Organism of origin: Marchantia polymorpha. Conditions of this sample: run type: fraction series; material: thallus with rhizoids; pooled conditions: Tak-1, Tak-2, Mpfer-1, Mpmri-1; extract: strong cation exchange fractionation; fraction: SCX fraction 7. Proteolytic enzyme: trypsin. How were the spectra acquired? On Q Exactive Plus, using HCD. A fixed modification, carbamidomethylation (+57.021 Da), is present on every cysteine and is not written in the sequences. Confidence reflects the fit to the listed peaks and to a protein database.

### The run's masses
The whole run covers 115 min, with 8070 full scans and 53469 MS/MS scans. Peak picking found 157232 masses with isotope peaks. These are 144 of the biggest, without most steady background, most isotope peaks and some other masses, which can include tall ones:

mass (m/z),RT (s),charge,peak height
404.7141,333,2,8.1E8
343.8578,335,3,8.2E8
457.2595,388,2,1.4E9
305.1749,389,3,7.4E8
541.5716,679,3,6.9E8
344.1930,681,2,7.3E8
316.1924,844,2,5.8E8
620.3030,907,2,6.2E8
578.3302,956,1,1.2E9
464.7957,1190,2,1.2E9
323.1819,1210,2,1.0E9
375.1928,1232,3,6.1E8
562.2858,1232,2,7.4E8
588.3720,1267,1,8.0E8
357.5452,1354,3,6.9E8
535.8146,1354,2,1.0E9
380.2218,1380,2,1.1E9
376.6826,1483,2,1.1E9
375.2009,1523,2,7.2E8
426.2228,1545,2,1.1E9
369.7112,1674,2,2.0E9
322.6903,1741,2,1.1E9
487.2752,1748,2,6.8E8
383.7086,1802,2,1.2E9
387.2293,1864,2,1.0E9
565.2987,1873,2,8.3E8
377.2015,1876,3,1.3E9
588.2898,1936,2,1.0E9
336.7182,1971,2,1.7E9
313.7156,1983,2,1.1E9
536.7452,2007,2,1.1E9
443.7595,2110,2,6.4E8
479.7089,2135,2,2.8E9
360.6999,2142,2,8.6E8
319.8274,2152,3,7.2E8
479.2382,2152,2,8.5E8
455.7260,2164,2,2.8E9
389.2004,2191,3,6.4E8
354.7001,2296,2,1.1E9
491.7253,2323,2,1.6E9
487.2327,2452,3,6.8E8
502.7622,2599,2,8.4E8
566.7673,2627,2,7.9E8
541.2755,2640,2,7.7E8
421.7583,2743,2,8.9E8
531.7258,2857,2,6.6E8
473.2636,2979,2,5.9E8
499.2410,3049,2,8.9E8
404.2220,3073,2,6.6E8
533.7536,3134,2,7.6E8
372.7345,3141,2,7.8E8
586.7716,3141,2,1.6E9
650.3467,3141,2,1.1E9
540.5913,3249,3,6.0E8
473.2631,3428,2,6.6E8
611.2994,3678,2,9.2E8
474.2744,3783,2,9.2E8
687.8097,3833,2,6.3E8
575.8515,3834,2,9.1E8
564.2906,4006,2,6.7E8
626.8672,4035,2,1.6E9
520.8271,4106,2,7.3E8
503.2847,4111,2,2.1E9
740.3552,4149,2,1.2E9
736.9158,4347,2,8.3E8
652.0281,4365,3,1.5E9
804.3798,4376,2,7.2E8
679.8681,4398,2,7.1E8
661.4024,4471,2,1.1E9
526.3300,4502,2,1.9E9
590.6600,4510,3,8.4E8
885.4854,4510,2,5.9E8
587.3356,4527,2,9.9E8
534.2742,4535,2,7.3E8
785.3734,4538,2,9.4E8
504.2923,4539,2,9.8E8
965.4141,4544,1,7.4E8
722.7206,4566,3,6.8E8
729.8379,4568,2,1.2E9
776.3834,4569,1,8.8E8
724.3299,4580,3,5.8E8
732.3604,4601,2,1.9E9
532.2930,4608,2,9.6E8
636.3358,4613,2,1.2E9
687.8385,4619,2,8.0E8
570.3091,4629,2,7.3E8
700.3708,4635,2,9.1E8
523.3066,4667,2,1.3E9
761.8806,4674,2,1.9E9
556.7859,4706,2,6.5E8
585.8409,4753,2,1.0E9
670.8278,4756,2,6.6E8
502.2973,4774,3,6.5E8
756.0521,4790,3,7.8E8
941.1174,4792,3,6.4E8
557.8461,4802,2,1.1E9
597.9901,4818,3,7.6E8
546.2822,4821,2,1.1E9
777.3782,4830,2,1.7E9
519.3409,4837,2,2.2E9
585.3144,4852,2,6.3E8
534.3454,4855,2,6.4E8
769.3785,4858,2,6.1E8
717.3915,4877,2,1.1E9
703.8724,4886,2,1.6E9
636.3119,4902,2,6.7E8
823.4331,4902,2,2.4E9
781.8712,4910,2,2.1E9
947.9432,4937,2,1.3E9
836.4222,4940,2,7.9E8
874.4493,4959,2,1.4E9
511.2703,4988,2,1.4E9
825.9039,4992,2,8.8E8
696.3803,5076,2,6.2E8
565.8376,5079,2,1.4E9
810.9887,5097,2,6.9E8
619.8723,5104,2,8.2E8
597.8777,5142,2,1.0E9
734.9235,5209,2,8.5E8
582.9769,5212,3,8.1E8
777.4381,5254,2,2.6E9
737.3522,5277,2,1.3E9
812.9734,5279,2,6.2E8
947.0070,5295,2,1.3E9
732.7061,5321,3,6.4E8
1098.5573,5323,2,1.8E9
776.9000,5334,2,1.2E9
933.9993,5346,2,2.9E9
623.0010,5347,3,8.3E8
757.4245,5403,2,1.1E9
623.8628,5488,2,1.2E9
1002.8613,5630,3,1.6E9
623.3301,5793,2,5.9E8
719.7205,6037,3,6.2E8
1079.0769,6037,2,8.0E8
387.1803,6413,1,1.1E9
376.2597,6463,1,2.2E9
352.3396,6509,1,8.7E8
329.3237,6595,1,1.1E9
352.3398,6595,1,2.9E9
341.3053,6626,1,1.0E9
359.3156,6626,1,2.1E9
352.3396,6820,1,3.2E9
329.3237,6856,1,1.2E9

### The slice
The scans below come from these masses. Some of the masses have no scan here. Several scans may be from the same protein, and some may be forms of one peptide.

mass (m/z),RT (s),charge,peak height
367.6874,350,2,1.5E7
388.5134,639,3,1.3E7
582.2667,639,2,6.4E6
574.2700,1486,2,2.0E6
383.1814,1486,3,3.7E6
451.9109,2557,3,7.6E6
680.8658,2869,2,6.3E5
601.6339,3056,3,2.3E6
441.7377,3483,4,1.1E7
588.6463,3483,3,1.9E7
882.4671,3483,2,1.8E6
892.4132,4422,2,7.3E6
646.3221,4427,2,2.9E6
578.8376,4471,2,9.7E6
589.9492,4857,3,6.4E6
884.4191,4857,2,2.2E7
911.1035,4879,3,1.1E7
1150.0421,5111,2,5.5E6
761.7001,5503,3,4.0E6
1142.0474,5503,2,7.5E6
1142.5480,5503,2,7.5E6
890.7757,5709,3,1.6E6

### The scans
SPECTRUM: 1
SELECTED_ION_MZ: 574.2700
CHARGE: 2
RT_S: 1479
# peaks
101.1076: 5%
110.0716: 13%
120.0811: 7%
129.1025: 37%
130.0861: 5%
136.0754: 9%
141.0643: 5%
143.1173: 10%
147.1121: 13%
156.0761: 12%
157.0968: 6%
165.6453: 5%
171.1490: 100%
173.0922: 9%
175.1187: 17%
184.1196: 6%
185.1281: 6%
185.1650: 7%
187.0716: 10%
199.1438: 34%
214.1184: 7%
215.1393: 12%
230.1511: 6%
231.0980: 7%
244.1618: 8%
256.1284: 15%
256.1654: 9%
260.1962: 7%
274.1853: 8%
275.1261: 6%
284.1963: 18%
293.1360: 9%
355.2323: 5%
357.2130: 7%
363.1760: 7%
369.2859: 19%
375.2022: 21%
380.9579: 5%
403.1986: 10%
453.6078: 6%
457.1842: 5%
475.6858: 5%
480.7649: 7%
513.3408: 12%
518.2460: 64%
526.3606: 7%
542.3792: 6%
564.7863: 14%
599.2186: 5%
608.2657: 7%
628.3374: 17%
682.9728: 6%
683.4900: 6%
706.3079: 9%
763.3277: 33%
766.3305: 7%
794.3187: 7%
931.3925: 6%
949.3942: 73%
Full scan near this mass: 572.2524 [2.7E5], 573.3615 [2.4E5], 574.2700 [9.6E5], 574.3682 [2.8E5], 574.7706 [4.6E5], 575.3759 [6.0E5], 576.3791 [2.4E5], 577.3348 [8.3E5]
Peptide candidates:
  VVGEGGMPGAHH, firm
Fragment annotation: 156.0761 (y1 +H), 293.1360 (y2 +H), 518.2460 (y5 +PGA), 706.3079 (y7 +GM), 763.3277 (y8 +G), 949.3942 (y10 +GE), 199.1438 (b2 +VV), 256.1654 (b3 +G), 275.1261 (y2-H2O), 171.1490 (a2), 129.1025 (int(VG-CO)), 157.0968 (int(VG)), 187.0716 (int(GE)), 363.1760 (int(PGAH)), 110.0716 (immonium H)

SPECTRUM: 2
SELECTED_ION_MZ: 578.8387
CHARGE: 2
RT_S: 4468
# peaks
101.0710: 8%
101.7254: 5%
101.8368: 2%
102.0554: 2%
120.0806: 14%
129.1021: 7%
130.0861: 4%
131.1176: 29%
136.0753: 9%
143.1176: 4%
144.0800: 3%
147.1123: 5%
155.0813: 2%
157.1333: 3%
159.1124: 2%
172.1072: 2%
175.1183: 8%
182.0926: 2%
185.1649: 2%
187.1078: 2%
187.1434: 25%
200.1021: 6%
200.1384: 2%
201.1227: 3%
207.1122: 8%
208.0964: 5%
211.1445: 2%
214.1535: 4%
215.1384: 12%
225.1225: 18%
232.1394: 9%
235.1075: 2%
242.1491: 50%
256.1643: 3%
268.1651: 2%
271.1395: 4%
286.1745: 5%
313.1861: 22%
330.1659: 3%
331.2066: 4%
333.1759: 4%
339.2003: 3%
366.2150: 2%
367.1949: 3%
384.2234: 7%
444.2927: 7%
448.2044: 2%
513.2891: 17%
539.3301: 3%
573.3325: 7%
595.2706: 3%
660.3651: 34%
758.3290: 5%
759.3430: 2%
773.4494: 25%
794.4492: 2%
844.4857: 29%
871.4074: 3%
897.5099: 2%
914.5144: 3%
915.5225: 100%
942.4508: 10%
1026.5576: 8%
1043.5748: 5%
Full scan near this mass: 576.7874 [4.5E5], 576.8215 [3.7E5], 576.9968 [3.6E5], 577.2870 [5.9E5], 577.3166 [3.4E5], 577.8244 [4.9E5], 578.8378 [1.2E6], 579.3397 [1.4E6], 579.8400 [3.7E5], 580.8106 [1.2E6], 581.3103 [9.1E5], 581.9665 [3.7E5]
Peptide candidates:
  IQAALSELVGR, firm
Fragment annotation: 175.1183 (y1 +R), 232.1394 (y2 +G), 331.2066 (y3 +V), 444.2927 (y4 +L), 573.3325 (y5 +E), 660.3651 (y6 +S), 773.4494 (y7 +L), 844.4857 (y8 +A), 915.5225 (y9 +A), 1043.5748 (y10 +Q), 242.1491 (b2 +IQ), 313.1861 (b3 +A), 384.2234 (b4 +A), 897.5099 (y9-H2O), 1026.5576 (y10-NH3), 513.2891 (y10-H2O(2+)), 225.1225 (b2-NH3), 366.2150 (b4-H2O), 367.1949 (b4-NH3), 214.1535 (a2), 172.1072 (int(QA-CO)), 200.1021 (int(QA)), 201.1227 (int(LS)), 256.1643 (int(AAL)), 271.1395 (int(QAA)), 330.1659 (int(LSE)), 101.0710 (immonium Q), 102.0554 (immonium E)

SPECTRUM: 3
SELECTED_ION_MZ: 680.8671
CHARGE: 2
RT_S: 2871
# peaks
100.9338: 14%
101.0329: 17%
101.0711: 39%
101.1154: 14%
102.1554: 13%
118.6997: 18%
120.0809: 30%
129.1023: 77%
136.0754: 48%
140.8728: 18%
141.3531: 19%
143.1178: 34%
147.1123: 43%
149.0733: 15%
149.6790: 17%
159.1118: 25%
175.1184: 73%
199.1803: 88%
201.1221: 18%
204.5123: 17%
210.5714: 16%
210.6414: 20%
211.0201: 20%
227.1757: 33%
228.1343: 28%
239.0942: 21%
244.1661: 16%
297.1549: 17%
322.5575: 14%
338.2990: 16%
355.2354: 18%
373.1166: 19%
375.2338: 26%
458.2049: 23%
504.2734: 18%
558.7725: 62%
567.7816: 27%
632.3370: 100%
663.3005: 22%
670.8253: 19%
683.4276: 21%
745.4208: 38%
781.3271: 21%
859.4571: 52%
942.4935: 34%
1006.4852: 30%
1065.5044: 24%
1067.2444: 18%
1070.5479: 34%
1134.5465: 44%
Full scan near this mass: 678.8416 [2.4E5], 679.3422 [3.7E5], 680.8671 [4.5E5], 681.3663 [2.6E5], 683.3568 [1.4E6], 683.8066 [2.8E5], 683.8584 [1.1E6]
Peptide candidates:
  IIQM(+15.99)NIQETVR, firm
Fragment annotation: 175.1184 (y1 +R), 375.2338 (y3 +TV), 504.2734 (y4 +E), 632.3370 (y5 +Q), 745.4208 (y6 +I), 859.4571 (y7 +N), 1006.4852 (y8 +M(+15.99)), 1134.5465 (y9 +Q), 567.7816 (y9(2+)), 227.1757 (b2 +II), 355.2354 (b3 +Q), 942.4935 (y8-CH4SO), 558.7725 (y9-H2O(2+)), 199.1803 (a2), 201.1221 (int(TV)), 228.1343 (int(NI)), 101.0711 (immonium Q)

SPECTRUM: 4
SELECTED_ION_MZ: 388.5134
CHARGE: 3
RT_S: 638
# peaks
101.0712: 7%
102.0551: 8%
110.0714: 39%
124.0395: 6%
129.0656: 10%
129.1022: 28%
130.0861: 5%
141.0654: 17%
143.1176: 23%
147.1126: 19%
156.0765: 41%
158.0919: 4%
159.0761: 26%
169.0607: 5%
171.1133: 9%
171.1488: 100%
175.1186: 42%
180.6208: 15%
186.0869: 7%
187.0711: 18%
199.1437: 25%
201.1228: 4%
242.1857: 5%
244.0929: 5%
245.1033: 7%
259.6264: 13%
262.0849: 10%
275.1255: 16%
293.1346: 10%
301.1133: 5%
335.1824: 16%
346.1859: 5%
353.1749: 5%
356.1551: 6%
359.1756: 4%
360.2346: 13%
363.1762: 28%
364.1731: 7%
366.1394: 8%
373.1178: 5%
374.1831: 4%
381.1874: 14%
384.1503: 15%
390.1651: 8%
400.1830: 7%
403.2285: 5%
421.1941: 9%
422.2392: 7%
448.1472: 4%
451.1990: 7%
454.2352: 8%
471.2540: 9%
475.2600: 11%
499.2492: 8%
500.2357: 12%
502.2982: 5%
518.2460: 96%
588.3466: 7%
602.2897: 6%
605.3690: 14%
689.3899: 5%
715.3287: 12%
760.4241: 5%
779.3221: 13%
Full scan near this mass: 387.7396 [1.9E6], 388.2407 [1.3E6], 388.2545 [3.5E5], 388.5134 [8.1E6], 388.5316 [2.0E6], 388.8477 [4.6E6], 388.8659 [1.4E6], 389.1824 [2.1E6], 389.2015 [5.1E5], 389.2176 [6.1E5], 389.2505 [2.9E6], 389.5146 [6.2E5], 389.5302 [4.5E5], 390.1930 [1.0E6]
Against scan 1, this peptide measures about 15.99 Da heavier. Recurring here: that scan's b2, y1, y2 and y5. Shifted by that mass: that scan's y8 to 779.3221.
Peptide candidates:
  VVGEGGM(+15.99)PGAHH, firm
Fragment annotation: 156.0765 (y1 +H), 293.1346 (y2 +H), 364.1731 (y3 +A), 421.1941 (y4 +G), 518.2460 (y5 +P), 259.6264 (y5(2+)), 779.3221 (y8 +GGM(+15.99)), 390.1651 (y8(2+)), 199.1437 (b2 +VV), 499.2492 (b6), 275.1255 (y2-H2O), 715.3287 (y8-CH4SO), 171.1488 (a2), 471.2540 (a6), 101.0712 (int(GA-CO)), 129.0656 (int(GA)), 159.0761 (int(GE-CO)), 169.0607 (int(GE-H2O)), 187.0711 (int(GE)), 244.0929 (int(GEG)), 262.0849 (int(GGM(+15.99))), 301.1133 (int(GEGG)), 363.1762 (int(PGAH)), 102.0551 (immonium E), 110.0714 (immonium H)

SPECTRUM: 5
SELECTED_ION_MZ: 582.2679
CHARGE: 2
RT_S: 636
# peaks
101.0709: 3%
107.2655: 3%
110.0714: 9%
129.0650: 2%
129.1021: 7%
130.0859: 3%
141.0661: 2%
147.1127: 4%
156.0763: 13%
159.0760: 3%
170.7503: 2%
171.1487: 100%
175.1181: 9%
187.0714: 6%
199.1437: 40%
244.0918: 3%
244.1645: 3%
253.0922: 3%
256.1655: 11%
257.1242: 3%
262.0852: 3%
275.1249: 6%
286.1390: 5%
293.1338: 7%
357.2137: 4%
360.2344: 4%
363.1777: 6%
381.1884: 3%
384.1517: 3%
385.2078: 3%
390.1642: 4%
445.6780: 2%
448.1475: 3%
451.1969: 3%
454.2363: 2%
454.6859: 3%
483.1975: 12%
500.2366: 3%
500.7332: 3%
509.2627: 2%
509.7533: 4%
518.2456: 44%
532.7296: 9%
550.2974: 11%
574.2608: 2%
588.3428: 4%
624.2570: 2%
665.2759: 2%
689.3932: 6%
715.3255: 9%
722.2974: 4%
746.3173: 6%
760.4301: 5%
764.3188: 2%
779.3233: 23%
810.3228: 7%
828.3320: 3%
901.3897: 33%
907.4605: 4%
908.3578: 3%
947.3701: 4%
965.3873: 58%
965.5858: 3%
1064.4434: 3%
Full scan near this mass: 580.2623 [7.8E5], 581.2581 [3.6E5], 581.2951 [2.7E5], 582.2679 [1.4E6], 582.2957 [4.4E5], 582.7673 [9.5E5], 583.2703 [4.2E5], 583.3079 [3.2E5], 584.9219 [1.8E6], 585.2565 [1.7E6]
Same neutral mass as scan 4, in a different charge state and at about the same time. Recurring here: that scan's b2, y1, y2, y5, y8 and y8(2+).
Peptide candidates:
  VVGEGGM(+15.99)PGAHH, firm
Fragment annotation: 156.0763 (y1 +H), 293.1338 (y2 +H), 518.2456 (y5 +PGA), 665.2759 (y6 +M(+15.99)), 722.2974 (y7 +G), 779.3233 (y8 +G), 390.1642 (y8(2+)), 908.3578 (y9 +E), 454.6859 (y9(2+)), 965.3873 (y10 +G), 483.1975 (y10(2+)), 1064.4434 (y11 +V), 532.7296 (y11(2+)), 199.1437 (b2 +VV), 256.1655 (b3 +G), 385.2078 (b4 +E), 275.1249 (y2-H2O), 715.3255 (y8-CH4SO), 445.6780 (y9-H2O(2+)), 901.3897 (y10-CH4SO), 947.3701 (y10-H2O), 451.1969 (y10-CH4SO(2+)), 500.7332 (y11-CH4SO(2+)), 171.1487 (a2), 357.2137 (a4), 159.0760 (int(GE-CO)), 187.0714 (int(GE)), 244.0918 (int(GEG)), 262.0852 (int(GGM(+15.99))), 286.1390 (int(VGE)), 363.1777 (int(PGAH)), 110.0714 (immonium H)
Likely also present: AGQM(+15.99)ATLDGKR (2+), giving 129.0650 (b2), 175.1181 (y1), 257.1242 (b3), 360.2344 (y3), 588.3428 (y5), 689.3932 (y6), 760.4301 (y7), 907.4605 (y8)

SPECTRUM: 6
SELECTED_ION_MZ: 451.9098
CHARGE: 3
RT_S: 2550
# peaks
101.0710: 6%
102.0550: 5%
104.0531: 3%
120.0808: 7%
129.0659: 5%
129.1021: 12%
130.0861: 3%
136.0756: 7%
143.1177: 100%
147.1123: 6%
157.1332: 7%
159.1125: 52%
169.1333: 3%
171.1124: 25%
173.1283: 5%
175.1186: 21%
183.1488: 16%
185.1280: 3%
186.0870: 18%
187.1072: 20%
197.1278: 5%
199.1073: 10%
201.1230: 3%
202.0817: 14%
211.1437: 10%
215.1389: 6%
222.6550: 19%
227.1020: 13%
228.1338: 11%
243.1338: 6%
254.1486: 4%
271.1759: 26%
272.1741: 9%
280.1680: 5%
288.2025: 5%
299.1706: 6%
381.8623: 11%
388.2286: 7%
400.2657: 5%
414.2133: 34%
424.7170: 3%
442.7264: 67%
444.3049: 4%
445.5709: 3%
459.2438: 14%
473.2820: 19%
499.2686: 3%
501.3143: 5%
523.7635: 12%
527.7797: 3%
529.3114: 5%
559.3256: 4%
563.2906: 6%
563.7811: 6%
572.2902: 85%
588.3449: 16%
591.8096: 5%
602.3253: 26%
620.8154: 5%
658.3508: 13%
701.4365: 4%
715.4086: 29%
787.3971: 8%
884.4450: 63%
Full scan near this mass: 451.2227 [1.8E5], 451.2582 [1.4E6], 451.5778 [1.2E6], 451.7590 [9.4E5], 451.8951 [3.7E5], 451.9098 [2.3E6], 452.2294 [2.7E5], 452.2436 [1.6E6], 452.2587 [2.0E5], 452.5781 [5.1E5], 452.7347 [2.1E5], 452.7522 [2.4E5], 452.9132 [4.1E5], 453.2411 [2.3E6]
Peptide candidates:
  LPPEATADDLRR, firm
Fragment annotation: 175.1186 (y1 +R), 444.3049 (y3 +LR), 222.6550 (y3(2+)), 559.3256 (y4 +D), 280.1680 (y4(2+)), 459.2438 (y8(2+)), 523.7635 (y9(2+) +E), 572.2902 (y10(2+) +P), 381.8623 (y10(3+)), 620.8154 (y11(2+) +P), 414.2133 (y11(3+)), 211.1437 (b2 +LP), 563.2906 (y10-H2O(2+)), 563.7811 (y10-NH3(2+)), 183.1488 (a2), 102.0550 (immonium E)

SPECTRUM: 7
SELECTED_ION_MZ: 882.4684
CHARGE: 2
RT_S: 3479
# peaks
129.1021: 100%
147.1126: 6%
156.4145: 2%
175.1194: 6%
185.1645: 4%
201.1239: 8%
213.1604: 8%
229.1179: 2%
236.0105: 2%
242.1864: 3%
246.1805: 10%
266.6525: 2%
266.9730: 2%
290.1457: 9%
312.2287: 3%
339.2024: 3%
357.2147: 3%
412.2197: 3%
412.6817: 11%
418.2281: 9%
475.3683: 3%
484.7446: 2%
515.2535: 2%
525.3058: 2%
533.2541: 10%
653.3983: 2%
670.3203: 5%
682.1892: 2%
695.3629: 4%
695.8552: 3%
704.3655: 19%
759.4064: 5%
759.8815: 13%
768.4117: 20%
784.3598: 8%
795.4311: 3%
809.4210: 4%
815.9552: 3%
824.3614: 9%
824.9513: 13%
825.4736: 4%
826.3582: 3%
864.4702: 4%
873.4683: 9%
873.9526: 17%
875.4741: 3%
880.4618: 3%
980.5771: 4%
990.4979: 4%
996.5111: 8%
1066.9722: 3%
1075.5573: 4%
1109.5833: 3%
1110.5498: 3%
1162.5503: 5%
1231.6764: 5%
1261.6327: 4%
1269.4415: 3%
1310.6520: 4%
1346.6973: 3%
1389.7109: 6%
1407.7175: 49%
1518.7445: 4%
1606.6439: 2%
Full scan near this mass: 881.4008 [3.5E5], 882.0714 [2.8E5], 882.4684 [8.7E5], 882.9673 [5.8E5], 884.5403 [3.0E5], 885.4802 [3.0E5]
Peptide candidates:
  DIKPSNLLVNHN(+0.98)GDVK, firm
Fragment annotation: 147.1126 (y1 +K), 246.1805 (y2 +V), 418.2281 (y4 +GD), 533.2541 (y5 +N(+0.98)), 670.3203 (y6 +H), 784.3598 (y7 +N), 996.5111 (y9 +LV), 1109.5833 (y10 +L), 1310.6520 (y12 +SN), 1407.7175 (y13 +P), 704.3655 (y13(2+)), 824.9513 (y15(2+) +IK), 229.1179 (b2 +DI), 357.2147 (b3 +K), 768.4117 (b7), 980.5771 (b9 +LV), 1231.6764 (b11 +NH), 1346.6973 (b12 +N(+0.98)), 1518.7445 (b14 +GD), 759.8815 (b14(2+)), 809.4210 (b15(2+) +V), 129.1021 (y1-H2O), 515.2535 (y5-H2O), 1389.7109 (y13-H2O), 695.3629 (y13-H2O(2+)), 695.8552 (y13-NH3(2+)), 759.4064 (y14-H2O(2+)), 815.9552 (y15-H2O(2+)), 339.2024 (b3-H2O), 864.4702 (b8-NH3), 201.1239 (a2), 873.4683 (parent-H2O(2+)), 873.9526 (parent-NH3(2+)), 185.1645 (int(LV-CO)), 213.1604 (int(LV)), 242.1864 (int(IK)), 412.2197 (int(PSNL)), 525.3058 (int(PSNLL))

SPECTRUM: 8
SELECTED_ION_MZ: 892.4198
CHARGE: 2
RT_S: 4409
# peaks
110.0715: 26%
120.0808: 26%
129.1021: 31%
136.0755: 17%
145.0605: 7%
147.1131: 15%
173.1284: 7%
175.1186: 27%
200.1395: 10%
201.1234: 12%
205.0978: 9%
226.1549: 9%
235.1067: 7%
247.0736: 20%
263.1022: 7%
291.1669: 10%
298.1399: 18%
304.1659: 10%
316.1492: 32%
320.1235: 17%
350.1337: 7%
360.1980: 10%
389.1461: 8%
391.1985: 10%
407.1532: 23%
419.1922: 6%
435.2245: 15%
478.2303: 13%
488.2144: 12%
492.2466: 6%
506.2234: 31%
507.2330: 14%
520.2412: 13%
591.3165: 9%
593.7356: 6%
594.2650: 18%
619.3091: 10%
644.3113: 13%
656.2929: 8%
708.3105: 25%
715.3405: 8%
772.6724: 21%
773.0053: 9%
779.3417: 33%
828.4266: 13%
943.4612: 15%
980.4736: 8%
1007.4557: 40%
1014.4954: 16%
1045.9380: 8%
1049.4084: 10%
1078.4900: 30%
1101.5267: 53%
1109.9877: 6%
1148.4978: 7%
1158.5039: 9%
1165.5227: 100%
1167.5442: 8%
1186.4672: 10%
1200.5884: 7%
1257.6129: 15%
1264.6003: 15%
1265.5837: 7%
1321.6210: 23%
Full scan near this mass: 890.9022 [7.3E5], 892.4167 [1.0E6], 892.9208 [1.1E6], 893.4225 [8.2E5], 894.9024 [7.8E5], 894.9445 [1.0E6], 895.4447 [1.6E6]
Peptide candidates:
  ISDFGVSADLANSM(+15.99)GQR, firm
Fragment annotation: 175.1186 (y1 +R), 360.1980 (y3 +GQ), 507.2330 (y4 +M(+15.99)), 594.2650 (y5 +S), 708.3105 (y6 +N), 779.3417 (y7 +A), 1007.4557 (y9 +DL), 1078.4900 (y10 +A), 1165.5227 (y11 +S), 1264.6003 (y12 +V), 1321.6210 (y13 +G), 201.1234 (b2 +IS), 316.1492 (b3 +D), 520.2412 (b5 +FG), 619.3091 (b6 +V), 644.3113 (y6-CH4SO), 828.4266 (y8-CH4SO), 943.4612 (y9-CH4SO), 1014.4954 (y10-CH4SO), 1101.5267 (y11-CH4SO), 1148.4978 (y11-NH3), 1200.5884 (y12-CH4SO), 1257.6129 (y13-CH4SO), 298.1399 (b3-H2O), 173.1284 (a2), 492.2466 (a5), 591.3165 (a6), 205.0978 (int(FG)), 235.1067 (int(DF-CO)), 263.1022 (int(DF)), 304.1659 (int(FGV)), 320.1235 (int(DFG)), 350.1337 (int(SDF)), 391.1985 (int(FGVS)), 407.1532 (int(SDFG)), 419.1922 (int(DFGV)), 120.0808 (immonium F)

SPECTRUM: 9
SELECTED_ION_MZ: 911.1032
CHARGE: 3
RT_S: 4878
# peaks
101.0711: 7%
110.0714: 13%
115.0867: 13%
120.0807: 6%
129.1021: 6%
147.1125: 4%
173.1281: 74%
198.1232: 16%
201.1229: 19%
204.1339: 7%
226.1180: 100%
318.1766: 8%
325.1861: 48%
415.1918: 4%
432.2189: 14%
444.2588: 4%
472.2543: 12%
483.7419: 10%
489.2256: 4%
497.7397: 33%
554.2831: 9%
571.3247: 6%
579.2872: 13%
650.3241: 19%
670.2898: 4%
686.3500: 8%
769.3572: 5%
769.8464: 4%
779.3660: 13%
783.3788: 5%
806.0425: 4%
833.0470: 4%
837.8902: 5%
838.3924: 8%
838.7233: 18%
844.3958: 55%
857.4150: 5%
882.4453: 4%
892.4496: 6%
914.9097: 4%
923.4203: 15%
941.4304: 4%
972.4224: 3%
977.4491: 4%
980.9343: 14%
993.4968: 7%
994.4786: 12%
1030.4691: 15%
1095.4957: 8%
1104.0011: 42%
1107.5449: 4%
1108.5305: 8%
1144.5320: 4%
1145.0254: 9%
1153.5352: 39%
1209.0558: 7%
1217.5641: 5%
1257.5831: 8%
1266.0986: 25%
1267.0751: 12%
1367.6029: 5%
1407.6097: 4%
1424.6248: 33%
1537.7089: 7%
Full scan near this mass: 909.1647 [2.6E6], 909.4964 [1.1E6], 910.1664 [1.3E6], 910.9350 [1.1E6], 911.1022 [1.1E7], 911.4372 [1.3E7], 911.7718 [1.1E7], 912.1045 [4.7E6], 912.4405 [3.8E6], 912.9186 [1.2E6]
Peptide candidates:
  TVPQVFVDGNHIGGSDDTLEAFNNGK, firm
Fragment annotation: 147.1125 (y1 +K), 204.1339 (y2 +G), 318.1766 (y3 +N), 432.2189 (y4 +N), 579.2872 (y5 +F), 650.3241 (y6 +A), 779.3660 (y7 +E), 892.4496 (y8 +L), 993.4968 (y9 +T), 1108.5305 (y10 +D), 1367.6029 (y13 +GSD), 1424.6248 (y14 +G), 1537.7089 (y15 +I), 769.3572 (y15(2+)), 837.8902 (y16(2+) +H), 923.4203 (y18(2+) +GN), 980.9343 (y19(2+) +D), 1030.4691 (y20(2+) +V), 1104.0011 (y21(2+) +F), 1153.5352 (y22(2+) +V), 1217.5641 (y23(2+) +Q), 1266.0986 (y24(2+) +P), 844.3958 (y24(3+)), 201.1229 (b2 +TV), 129.1021 (y1-H2O), 415.1918 (y4-NH3), 1407.6097 (y14-NH3), 914.9097 (y18-NH3(2+)), 972.4224 (y19-NH3(2+)), 1095.4957 (y21-NH3(2+)), 1144.5320 (y22-H2O(2+)), 1145.0254 (y22-NH3(2+)), 1209.0558 (y23-NH3(2+)), 1257.5831 (y24-NH3(2+)), 173.1281 (a2), 198.1232 (int(PQ-CO)), 226.1180 (int(PQ)), 325.1861 (int(VPQ)), 472.2543 (int(PQVF)), 571.3247 (int(PQVFV)), 686.3500 (int(PQVFVD)), 101.0711 (immonium Q), 110.0714 (immonium H), 120.0807 (immonium F), 838.3924 (y16(2+) M+1)

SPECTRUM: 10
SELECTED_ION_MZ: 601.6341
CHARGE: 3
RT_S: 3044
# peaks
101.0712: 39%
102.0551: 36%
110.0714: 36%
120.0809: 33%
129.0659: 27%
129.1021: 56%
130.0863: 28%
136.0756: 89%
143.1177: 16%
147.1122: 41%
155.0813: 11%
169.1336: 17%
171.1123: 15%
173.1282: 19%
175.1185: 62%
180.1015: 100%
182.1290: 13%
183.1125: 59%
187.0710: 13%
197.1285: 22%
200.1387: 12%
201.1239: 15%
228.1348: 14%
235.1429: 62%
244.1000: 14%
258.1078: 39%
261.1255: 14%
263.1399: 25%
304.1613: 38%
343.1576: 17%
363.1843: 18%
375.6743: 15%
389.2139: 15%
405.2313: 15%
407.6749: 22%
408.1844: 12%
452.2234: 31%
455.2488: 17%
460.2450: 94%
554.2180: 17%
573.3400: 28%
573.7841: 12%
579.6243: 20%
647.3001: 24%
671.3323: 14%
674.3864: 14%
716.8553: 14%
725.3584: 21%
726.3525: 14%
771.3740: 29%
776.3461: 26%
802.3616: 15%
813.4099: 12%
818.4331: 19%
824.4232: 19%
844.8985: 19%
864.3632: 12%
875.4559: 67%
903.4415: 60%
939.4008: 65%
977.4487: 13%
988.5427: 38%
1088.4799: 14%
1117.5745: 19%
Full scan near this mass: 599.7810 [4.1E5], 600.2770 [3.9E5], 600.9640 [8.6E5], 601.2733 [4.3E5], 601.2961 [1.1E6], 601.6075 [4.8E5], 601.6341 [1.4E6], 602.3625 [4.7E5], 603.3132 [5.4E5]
Peptide candidates:
  LM(+15.99)AESHELGGSTIAVDR isolated at M+1, good
Fragment annotation: 175.1185 (y1 +R), 389.2139 (y3 +VD), 460.2450 (y4 +A), 573.3400 (y5 +I), 674.3864 (y6 +T), 818.4331 (y8 +GS), 875.4559 (y9 +G), 988.5427 (y10 +L), 1117.5745 (y11 +E), 671.3323 (y13(2+) +SH), 771.3740 (y15(2+) +AE), 844.8985 (y16(2+) +M(+15.99)), 261.1255 (b2 +LM(+15.99)), 343.1576 (b6(2+)), 407.6749 (b7(2+) +E), 197.1285 (b2-CH4SO), 228.1348 (int(LGG)), 102.0551 (immonium E), 110.0714 (immonium H)

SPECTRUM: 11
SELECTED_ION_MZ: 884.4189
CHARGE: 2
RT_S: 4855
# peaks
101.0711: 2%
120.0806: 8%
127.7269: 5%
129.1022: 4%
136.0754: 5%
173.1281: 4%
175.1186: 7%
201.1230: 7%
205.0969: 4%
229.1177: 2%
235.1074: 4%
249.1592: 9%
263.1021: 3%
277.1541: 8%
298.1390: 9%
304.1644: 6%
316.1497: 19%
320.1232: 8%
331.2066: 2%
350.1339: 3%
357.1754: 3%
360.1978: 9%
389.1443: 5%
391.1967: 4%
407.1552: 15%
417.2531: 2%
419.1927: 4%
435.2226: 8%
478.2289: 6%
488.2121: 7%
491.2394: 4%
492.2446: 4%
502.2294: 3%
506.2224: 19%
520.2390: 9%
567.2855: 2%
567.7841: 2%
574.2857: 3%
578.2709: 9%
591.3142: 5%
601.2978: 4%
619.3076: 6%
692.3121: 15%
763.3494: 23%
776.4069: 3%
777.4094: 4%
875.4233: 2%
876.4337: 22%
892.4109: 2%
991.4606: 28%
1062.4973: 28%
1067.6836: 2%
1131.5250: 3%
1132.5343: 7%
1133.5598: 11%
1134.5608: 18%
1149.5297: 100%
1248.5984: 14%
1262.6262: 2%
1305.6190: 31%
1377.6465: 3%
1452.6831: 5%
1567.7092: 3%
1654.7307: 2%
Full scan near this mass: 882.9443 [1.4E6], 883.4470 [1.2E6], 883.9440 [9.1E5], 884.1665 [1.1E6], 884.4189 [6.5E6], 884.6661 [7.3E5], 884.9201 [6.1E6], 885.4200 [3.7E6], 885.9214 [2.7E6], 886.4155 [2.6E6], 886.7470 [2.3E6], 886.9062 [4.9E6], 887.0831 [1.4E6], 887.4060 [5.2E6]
Against scan 8, this peptide measures about 16.00 Da lighter. Recurring here: that scan's b2, b3, b5, b6, y1 and y3. Shifted by that mass: that scan's y4 to 491.2394, y5 to 578.2709, y6 to 692.3121, y7 to 763.3494, y9 to 991.4606.
Peptide candidates:
  ISDFGVSADLANSMGQR, firm
Fragment annotation: 175.1186 (y1 +R), 360.1978 (y3 +GQ), 491.2394 (y4 +M), 578.2709 (y5 +S), 692.3121 (y6 +N), 763.3494 (y7 +A), 876.4337 (y8 +L), 991.4606 (y9 +D), 1062.4973 (y10 +A), 1149.5297 (y11 +S), 1248.5984 (y12 +V), 1305.6190 (y13 +G), 1452.6831 (y14 +F), 1567.7092 (y15 +D), 201.1230 (b2 +IS), 316.1497 (b3 +D), 520.2390 (b5 +FG), 619.3076 (b6 +V), 892.4109 (b9 +SAD), 1131.5250 (y11-H2O), 298.1390 (b3-H2O), 502.2294 (b5-H2O), 601.2978 (b6-H2O), 173.1281 (a2), 492.2446 (a5), 591.3142 (a6), 205.0969 (int(FG)), 229.1177 (int(DL)), 235.1074 (int(DF-CO)), 263.1021 (int(DF)), 304.1644 (int(FGV)), 320.1232 (int(DFG)), 350.1339 (int(SDF)), 391.1967 (int(FGVS)), 407.1552 (int(SDFG)), 419.1927 (int(DFGV)), 101.0711 (immonium Q), 120.0806 (immonium F)

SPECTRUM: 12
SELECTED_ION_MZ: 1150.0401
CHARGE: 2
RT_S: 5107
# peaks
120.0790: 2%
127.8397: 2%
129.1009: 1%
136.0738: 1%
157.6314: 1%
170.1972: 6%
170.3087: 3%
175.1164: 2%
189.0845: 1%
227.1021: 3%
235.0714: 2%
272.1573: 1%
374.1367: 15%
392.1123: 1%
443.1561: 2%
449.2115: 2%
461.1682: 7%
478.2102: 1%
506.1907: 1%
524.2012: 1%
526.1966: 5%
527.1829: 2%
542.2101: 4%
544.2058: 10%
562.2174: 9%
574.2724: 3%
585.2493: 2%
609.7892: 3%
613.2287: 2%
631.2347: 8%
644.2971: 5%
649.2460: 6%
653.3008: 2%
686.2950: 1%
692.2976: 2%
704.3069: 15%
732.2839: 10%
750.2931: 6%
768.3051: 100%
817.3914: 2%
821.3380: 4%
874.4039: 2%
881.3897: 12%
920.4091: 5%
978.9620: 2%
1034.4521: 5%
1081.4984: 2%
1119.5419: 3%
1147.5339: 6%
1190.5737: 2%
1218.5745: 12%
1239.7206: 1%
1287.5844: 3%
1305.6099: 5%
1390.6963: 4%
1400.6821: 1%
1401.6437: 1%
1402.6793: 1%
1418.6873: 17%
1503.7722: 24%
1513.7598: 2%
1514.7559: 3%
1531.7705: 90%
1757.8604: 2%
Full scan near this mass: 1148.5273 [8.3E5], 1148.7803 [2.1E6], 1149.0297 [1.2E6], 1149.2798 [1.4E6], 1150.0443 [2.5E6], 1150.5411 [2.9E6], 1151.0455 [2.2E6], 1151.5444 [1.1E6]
Peptide candidates:
  RYENEEVNLASLIPEM(+15.99)STST, firm
Fragment annotation: 542.2101 (y5), 768.3051 (y7 +PE), 881.3897 (y8 +I), 1081.4984 (y10 +SL), 449.2115 (b3 +RYE), 692.2976 (b5 +NE), 821.3380 (b6 +E), 920.4091 (b7 +V), 1034.4521 (b8 +N), 1147.5339 (b9 +L), 1218.5745 (b10 +A), 609.7892 (b10(2+)), 1305.6099 (b11 +S), 653.3008 (b11(2+)), 1418.6873 (b12 +L), 1531.7705 (b13 +I), 1757.8604 (b15 +PE), 189.0845 (y2-H2O), 478.2102 (y5-CH4SO), 524.2012 (y5-H2O), 704.3069 (y7-CH4SO), 750.2931 (y7-H2O), 817.3914 (y8-CH4SO), 1287.5844 (b11-H2O), 644.2971 (b11-H2O(2+)), 1400.6821 (b12-H2O), 1513.7598 (b13-H2O), 1514.7559 (b13-NH3), 1119.5419 (a9), 1190.5737 (a10), 1390.6963 (a12), 1503.7722 (a13), 227.1021 (int(PE)), 272.1573 (int(LAS)), 374.1367 (int(PEM(+15.99))), 461.1682 (int(PEM(+15.99)S)), 562.2174 (int(PEM(+15.99)ST)), 649.2460 (int(PEM(+15.99)STS)), 136.0738 (immonium Y)

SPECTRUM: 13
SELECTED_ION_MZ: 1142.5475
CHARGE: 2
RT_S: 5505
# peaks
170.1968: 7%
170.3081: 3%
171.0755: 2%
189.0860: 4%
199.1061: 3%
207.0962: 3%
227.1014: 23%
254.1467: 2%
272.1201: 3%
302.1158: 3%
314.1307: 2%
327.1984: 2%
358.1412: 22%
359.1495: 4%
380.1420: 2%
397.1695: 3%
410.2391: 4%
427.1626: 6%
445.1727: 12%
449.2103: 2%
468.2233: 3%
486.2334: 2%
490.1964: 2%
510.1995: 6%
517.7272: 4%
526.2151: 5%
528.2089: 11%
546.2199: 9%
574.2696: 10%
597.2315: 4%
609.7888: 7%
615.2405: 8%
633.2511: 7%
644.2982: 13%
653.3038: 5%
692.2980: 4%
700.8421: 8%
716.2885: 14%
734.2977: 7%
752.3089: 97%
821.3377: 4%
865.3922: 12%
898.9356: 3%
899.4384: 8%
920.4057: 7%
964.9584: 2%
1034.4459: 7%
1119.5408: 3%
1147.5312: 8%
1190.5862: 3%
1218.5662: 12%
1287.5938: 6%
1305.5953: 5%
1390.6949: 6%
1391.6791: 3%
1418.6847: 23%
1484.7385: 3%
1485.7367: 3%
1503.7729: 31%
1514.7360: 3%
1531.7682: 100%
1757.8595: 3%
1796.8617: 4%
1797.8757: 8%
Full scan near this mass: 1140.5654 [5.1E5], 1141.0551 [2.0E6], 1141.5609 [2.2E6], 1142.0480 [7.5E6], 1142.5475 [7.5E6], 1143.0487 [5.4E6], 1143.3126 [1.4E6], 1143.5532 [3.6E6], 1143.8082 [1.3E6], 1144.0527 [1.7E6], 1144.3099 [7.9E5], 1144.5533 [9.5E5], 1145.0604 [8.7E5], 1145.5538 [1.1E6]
Peptide candidates:
  RYENEEVNLASLIPEMSTST isolated at M+1, firm
Fragment annotation: 207.0962 (y2 +ST), 526.2151 (y5 +MST), 752.3089 (y7 +PE), 865.3922 (y8 +I), 449.2103 (b3 +RYE), 692.2980 (b5 +NE), 821.3377 (b6 +E), 920.4057 (b7 +V), 1034.4459 (b8 +N), 1147.5312 (b9 +L), 1218.5662 (b10 +A), 609.7888 (b10(2+)), 1305.5953 (b11 +S), 653.3038 (b11(2+)), 1418.6847 (b12 +L), 1531.7682 (b13 +I), 1757.8595 (b15 +PE), 189.0860 (y2-H2O), 734.2977 (y7-H2O), 1287.5938 (b11-H2O), 644.2982 (b11-H2O(2+)), 700.8421 (b12-H2O(2+)), 1514.7360 (b13-NH3), 1119.5408 (a9), 1390.6949 (a12), 1503.7729 (a13), 199.1061 (int(PE-CO)), 227.1014 (int(PE)), 327.1984 (int(VNL)), 358.1412 (int(PEM)), 445.1727 (int(PEMS)), 546.2199 (int(PEMST)), 633.2511 (int(PEMSTS))

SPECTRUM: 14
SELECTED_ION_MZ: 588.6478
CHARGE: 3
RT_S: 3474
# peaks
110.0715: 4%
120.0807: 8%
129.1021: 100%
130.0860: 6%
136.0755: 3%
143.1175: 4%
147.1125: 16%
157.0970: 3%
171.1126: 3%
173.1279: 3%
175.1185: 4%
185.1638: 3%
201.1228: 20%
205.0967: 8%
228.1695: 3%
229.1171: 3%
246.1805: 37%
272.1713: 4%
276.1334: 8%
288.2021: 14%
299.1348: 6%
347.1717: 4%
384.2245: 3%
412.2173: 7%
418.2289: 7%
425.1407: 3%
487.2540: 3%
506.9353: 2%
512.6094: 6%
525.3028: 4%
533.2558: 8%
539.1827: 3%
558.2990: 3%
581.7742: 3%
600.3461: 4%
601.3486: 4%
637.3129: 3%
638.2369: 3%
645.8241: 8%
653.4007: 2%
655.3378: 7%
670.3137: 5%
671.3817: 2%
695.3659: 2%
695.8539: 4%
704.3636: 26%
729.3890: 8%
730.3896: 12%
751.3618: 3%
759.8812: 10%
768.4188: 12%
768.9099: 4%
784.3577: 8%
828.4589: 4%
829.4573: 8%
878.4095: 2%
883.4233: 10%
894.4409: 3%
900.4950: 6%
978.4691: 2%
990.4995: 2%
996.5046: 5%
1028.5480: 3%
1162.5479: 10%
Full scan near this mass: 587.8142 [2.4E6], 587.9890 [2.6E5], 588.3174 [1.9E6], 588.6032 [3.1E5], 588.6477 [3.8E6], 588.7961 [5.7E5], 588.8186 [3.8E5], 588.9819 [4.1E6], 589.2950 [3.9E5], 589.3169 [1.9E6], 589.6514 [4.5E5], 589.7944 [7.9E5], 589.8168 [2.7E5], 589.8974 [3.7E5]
Same neutral mass as scan 7, at another charge and at about the same time. Recurring here: that scan's y1, y2, y4, y5, y6, y7, y9 and y13(2+).
Peptide candidates:
  DIKPSNLLVNHN(+0.98)GDVK, firm
Fragment annotation: 147.1125 (y1 +K), 246.1805 (y2 +V), 418.2289 (y4 +GD), 533.2558 (y5 +N(+0.98)), 670.3137 (y6 +H), 784.3577 (y7 +N), 883.4233 (y8 +V), 996.5046 (y9 +L), 704.3636 (y13(2+)), 512.6094 (y14(3+) +K), 229.1171 (b2 +DI), 655.3378 (b6), 768.4188 (b7 +L), 759.8812 (b14(2+)), 129.1021 (y1-H2O), 130.0860 (y1-NH3), 228.1695 (y2-H2O), 695.8539 (y13-NH3(2+)), 751.3618 (b14-NH3(2+)), 201.1228 (a2), 299.1348 (int(PSN)), 412.2173 (int(PSNL)), 425.1407 (int(HN(+0.98)GD)), 525.3028 (int(PSNLL)), 110.0715 (immonium H)

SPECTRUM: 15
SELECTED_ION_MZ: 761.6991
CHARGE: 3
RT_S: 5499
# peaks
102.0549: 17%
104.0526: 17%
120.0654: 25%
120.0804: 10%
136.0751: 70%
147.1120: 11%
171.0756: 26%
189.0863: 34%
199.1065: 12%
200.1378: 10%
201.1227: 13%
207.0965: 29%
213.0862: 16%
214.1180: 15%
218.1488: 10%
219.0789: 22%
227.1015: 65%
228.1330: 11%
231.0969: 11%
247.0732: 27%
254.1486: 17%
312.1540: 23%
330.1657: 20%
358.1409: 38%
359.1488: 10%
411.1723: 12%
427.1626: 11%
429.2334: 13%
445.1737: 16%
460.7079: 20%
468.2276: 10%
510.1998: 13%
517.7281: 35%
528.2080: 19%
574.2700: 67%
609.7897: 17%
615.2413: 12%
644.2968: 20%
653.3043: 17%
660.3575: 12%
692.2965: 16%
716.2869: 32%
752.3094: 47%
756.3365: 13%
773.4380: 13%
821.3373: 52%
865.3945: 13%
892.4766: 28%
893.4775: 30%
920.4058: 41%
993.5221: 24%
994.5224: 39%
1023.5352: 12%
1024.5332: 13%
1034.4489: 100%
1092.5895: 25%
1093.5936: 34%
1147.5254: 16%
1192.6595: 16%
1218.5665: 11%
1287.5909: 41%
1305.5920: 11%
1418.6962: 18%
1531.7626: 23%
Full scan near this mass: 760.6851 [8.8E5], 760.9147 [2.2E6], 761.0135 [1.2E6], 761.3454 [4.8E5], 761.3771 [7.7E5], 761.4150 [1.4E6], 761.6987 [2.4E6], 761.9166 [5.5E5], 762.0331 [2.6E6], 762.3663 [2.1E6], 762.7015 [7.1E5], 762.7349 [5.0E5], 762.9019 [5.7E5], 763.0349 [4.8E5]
Against scan 12, this peptide measures about 15.99 Da lighter. Shared peaks include scan 12's b8, b9, b10, b10(2+), b11, b11(2+), b12 and b13. Shifted by that mass: that scan's y7 to 752.3094, y8 to 865.3945.
Peptide candidates:
  RYENEEVNLASLIPEMSTST, firm
Fragment annotation: 120.0654 (y1 +T), 207.0965 (y2 +S), 752.3094 (y7), 865.3945 (y8 +I), 692.2965 (b5), 821.3373 (b6 +E), 411.1723 (b6(2+)), 920.4058 (b7 +V), 460.7079 (b7(2+)), 1034.4489 (b8 +N), 517.7281 (b8(2+)), 1147.5254 (b9 +L), 574.2700 (b9(2+)), 1218.5665 (b10 +A), 609.7897 (b10(2+)), 1305.5920 (b11 +S), 653.3043 (b11(2+)), 1418.6962 (b12 +L), 1531.7626 (b13 +I), 102.0549 (y1-H2O), 189.0863 (y2-H2O), 1287.5909 (b11-H2O), 644.2968 (b11-H2O(2+)), 199.1065 (int(PE-CO)), 200.1378 (int(NL-CO)), 201.1227 (int(SL)), 214.1180 (int(VN)), 219.0789 (int(MS)), 227.1015 (int(PE)), 228.1330 (int(NL)), 358.1409 (int(PEM)), 445.1737 (int(PEMS)), 104.0526 (immonium M), 136.0751 (immonium Y)

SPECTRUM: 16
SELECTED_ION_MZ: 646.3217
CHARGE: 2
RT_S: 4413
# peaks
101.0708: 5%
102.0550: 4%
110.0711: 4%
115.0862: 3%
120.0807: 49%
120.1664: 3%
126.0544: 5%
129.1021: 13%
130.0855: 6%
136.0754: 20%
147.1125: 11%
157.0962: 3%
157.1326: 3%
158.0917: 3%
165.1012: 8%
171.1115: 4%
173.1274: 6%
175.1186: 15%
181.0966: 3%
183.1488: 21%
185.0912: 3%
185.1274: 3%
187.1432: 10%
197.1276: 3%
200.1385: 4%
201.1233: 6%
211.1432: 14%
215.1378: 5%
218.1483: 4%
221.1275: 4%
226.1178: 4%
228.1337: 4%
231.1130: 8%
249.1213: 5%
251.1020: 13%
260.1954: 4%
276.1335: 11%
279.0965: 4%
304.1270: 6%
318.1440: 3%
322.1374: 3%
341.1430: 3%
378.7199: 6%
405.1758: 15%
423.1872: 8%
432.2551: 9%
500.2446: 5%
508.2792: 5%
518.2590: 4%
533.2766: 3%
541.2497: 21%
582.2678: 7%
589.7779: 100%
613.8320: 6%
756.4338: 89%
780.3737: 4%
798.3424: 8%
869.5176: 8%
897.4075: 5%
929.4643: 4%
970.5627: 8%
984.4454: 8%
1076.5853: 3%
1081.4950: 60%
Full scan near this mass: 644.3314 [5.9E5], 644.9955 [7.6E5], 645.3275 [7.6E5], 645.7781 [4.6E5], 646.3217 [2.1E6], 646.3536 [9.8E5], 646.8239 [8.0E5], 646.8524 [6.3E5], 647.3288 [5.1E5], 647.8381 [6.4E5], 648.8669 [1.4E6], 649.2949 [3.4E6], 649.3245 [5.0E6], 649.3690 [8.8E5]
Peptide candidates:
  IPPSVTDEMFR, firm
Fragment annotation: 175.1186 (y1 +R), 582.2678 (y4 +EMF), 798.3424 (y6 +TD), 897.4075 (y7 +V), 984.4454 (y8 +S), 1081.4950 (y9 +P), 541.2497 (y9(2+)), 589.7779 (y10(2+) +P), 211.1432 (b2 +IP), 158.0917 (y1-NH3), 183.1488 (a2), 157.0962 (int(PS-CO)), 173.1274 (int(VT-CO)), 185.0912 (int(PS)), 201.1233 (int(VT)), 102.0550 (immonium E), 120.0807 (immonium F)
Likely also present: SSFTLPATNVVR (2+), giving 322.1374 (b3), 423.1872 (b4), 756.4338 (y7), 869.5176 (y8), 970.5627 (y9)

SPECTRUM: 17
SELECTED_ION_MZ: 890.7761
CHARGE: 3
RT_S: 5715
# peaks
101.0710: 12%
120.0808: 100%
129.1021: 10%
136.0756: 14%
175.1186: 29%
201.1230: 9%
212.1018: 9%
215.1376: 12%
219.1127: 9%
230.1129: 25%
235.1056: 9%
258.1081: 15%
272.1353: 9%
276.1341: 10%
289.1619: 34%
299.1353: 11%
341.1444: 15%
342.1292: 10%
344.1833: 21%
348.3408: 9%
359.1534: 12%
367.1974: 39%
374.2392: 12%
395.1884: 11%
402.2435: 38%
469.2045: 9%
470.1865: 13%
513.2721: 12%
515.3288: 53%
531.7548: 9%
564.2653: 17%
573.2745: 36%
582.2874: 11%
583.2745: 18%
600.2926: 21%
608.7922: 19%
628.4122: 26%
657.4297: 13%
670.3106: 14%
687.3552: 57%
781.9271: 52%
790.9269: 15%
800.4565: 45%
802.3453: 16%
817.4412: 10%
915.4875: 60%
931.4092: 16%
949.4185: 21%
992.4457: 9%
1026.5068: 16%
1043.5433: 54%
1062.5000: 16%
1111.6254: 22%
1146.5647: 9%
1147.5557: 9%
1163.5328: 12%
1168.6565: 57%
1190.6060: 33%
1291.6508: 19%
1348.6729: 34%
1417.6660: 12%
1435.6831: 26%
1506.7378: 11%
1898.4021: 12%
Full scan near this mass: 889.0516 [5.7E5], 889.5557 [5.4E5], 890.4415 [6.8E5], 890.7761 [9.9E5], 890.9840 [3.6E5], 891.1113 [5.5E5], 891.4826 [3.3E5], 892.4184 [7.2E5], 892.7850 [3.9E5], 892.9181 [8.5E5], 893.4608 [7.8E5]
Peptide candidates:
  QETQISDFLTASGTFQDGDILLNR isolated at M+1, firm
Fragment annotation: 175.1186 (y1 +R), 289.1619 (y2 +N), 402.2435 (y3 +L), 515.3288 (y4 +L), 628.4122 (y5 +I), 800.4565 (y7 +GD), 915.4875 (y8 +D), 1043.5433 (y9 +Q), 1190.6060 (y10 +F), 1291.6508 (y11 +T), 1348.6729 (y12 +G), 1435.6831 (y13 +S), 1506.7378 (y14 +A), 258.1081 (b2 +QE), 359.1534 (b3 +T), 600.2926 (b5 +QI), 802.3453 (b7 +SD), 949.4185 (b8 +F), 1062.5000 (b9 +L), 1163.5328 (b10 +T), 272.1353 (y2-NH3), 1026.5068 (y9-NH3), 513.2721 (y9-H2O(2+)), 1147.5557 (y21-NH3(2+)), 341.1444 (b3-H2O), 342.1292 (b3-NH3), 469.2045 (b4-H2O), 470.1865 (b4-NH3), 582.2874 (b5-H2O), 583.2745 (b5-NH3), 670.3106 (b6-NH3), 931.4092 (b8-H2O), 101.0710 (a1), 230.1129 (a2), 201.1230 (int(IS)), 215.1376 (int(LT)), 276.1341 (int(FQ)), 120.0808 (immonium F)

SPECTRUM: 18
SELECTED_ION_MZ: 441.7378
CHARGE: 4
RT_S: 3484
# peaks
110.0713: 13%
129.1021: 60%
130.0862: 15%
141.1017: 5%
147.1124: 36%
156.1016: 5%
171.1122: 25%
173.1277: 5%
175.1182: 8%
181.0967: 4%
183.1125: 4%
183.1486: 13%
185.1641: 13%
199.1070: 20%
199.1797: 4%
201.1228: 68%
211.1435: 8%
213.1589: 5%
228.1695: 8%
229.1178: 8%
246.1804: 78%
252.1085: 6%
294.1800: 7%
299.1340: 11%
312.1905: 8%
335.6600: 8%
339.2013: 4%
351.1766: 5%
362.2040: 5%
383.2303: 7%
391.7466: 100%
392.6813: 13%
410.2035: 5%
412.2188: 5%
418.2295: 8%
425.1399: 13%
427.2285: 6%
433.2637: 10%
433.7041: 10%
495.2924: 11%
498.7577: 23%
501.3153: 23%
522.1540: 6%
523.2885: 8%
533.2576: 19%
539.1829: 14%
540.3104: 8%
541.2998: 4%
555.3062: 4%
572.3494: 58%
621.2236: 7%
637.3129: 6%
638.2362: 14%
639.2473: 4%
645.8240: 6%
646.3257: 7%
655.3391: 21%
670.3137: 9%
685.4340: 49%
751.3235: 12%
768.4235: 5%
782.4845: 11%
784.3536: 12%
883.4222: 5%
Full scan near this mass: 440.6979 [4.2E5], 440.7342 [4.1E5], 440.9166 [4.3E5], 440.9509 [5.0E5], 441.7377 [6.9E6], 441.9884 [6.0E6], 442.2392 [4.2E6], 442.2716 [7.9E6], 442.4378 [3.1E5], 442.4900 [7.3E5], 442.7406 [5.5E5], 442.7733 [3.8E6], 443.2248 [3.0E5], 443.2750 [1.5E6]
The same neutral mass as scan 7, at another charge and at about the same time. Shared peaks include scan 7's b2, b7, y1, y2, y4, y5, y6 and y7.
Peptide candidates:
  DIKPSNLLVNHN(+0.98)GDVK, firm
Fragment annotation: 147.1124 (y1 +K), 246.1804 (y2 +V), 418.2295 (y4 +GD), 533.2576 (y5 +N(+0.98)), 670.3137 (y6 +H), 335.6600 (y6(2+)), 784.3536 (y7 +N), 392.6813 (y7(2+)), 883.4222 (y8 +V), 498.7577 (y9(2+) +L), 229.1178 (b2 +DI), 541.2998 (b5 +KPS), 655.3391 (b6 +N), 768.4235 (b7 +L), 129.1021 (y1-H2O), 130.0862 (y1-NH3), 228.1695 (y2-H2O), 433.7041 (y8-NH3(2+)), 339.2013 (b3-H2O), 523.2885 (b5-H2O), 201.1228 (a2), 299.1340 (int(PSN)), 351.1766 (int(VNH)), 412.2188 (int(PSNL)), 425.1399 (int(HN(+0.98)GD)), 427.2285 (int(KPSN)), 110.0713 (immonium H)

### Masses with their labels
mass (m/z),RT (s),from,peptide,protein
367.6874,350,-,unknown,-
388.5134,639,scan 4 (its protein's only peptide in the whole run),VVGEGGM(+15.99)PGAHH,Uncharacterized protein (A0A176WP85) (rests on one peptide)
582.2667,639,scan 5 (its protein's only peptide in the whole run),VVGEGGM(+15.99)PGAHH,Uncharacterized protein (A0A176WP85) (rests on one peptide)
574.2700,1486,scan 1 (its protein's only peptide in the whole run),VVGEGGMPGAHH,Uncharacterized protein (A0A176WP85) (rests on one peptide)
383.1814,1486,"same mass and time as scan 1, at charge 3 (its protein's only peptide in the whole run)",VVGEGGMPGAHH,Uncharacterized protein (A0A176WP85) (rests on one peptide)
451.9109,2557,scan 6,LPPEATADDLRR,RRM domain-containing protein (A0A176W9Z5)
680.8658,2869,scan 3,IIQM(+15.99)NIQETVR,mitogen-activated protein kinase kinase (A0A2R6XGK1)
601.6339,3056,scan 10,LM(+15.99)AESHELGGSTIAVDR isolated at M+1,RRM domain-containing protein (A0A176W9Z5)
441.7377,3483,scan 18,DIKPSNLLVNHN(+0.98)GDVK,mitogen-activated protein kinase kinase (A0A2R6XGK1)
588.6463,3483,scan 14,DIKPSNLLVNHN(+0.98)GDVK,mitogen-activated protein kinase kinase (A0A2R6XGK1)
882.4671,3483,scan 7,DIKPSNLLVNHN(+0.98)GDVK,mitogen-activated protein kinase kinase (A0A2R6XGK1)
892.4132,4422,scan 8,ISDFGVSADLANSM(+15.99)GQR,mitogen-activated protein kinase kinase (A0A2R6XGK1)
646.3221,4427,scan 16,IPPSVTDEMFR,RRM domain-containing protein (A0A176W9Z5)
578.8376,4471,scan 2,IQAALSELVGR,Glutaredoxin domain-containing protein (A0AAF6B197)
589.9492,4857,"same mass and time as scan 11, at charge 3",ISDFGVSADLANSMGQR,mitogen-activated protein kinase kinase (A0A2R6XGK1)
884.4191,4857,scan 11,ISDFGVSADLANSMGQR,mitogen-activated protein kinase kinase (A0A2R6XGK1)
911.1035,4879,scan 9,TVPQVFVDGNHIGGSDDTLEAFNNGK,Glutaredoxin domain-containing protein (A0AAF6B197)
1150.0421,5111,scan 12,RYENEEVNLASLIPEM(+15.99)STST,mitogen-activated protein kinase kinase (A0A2R6XGK1)
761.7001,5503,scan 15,RYENEEVNLASLIPEMSTST,mitogen-activated protein kinase kinase (A0A2R6XGK1)
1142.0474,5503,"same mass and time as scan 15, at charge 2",RYENEEVNLASLIPEMSTST,mitogen-activated protein kinase kinase (A0A2R6XGK1)
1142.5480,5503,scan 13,RYENEEVNLASLIPEMSTST isolated at M+1,mitogen-activated protein kinase kinase (A0A2R6XGK1)
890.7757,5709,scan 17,QETQISDFLTASGTFQDGDILLNR isolated at M+1,mitogen-activated protein kinase kinase (A0A2R6XGK1)

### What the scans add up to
- Scans 2 and 9: 2 peptides of Glutaredoxin domain-containing protein (Mp_3g15880, A0AAF6B197). These scans cover residues 95-105 and 107-132 of its 150 residues.
- Scans 3, 7, 8, 11, 12, 13, 14, 15, 17 and 18: 5 peptides of mitogen-activated protein kinase kinase (MARPO_0015s0047, A0A2R6XGK1). These scans cover residues 14-37, 96-106, 187-219 and 327-346 of its 346 residues.
- Scans 6, 10 and 16: 3 peptides of RRM domain-containing protein (AXG93_2789s1050, A0A176W9Z5). These scans cover residues 101-111, 151-167 and 300-311 of its 455 residues.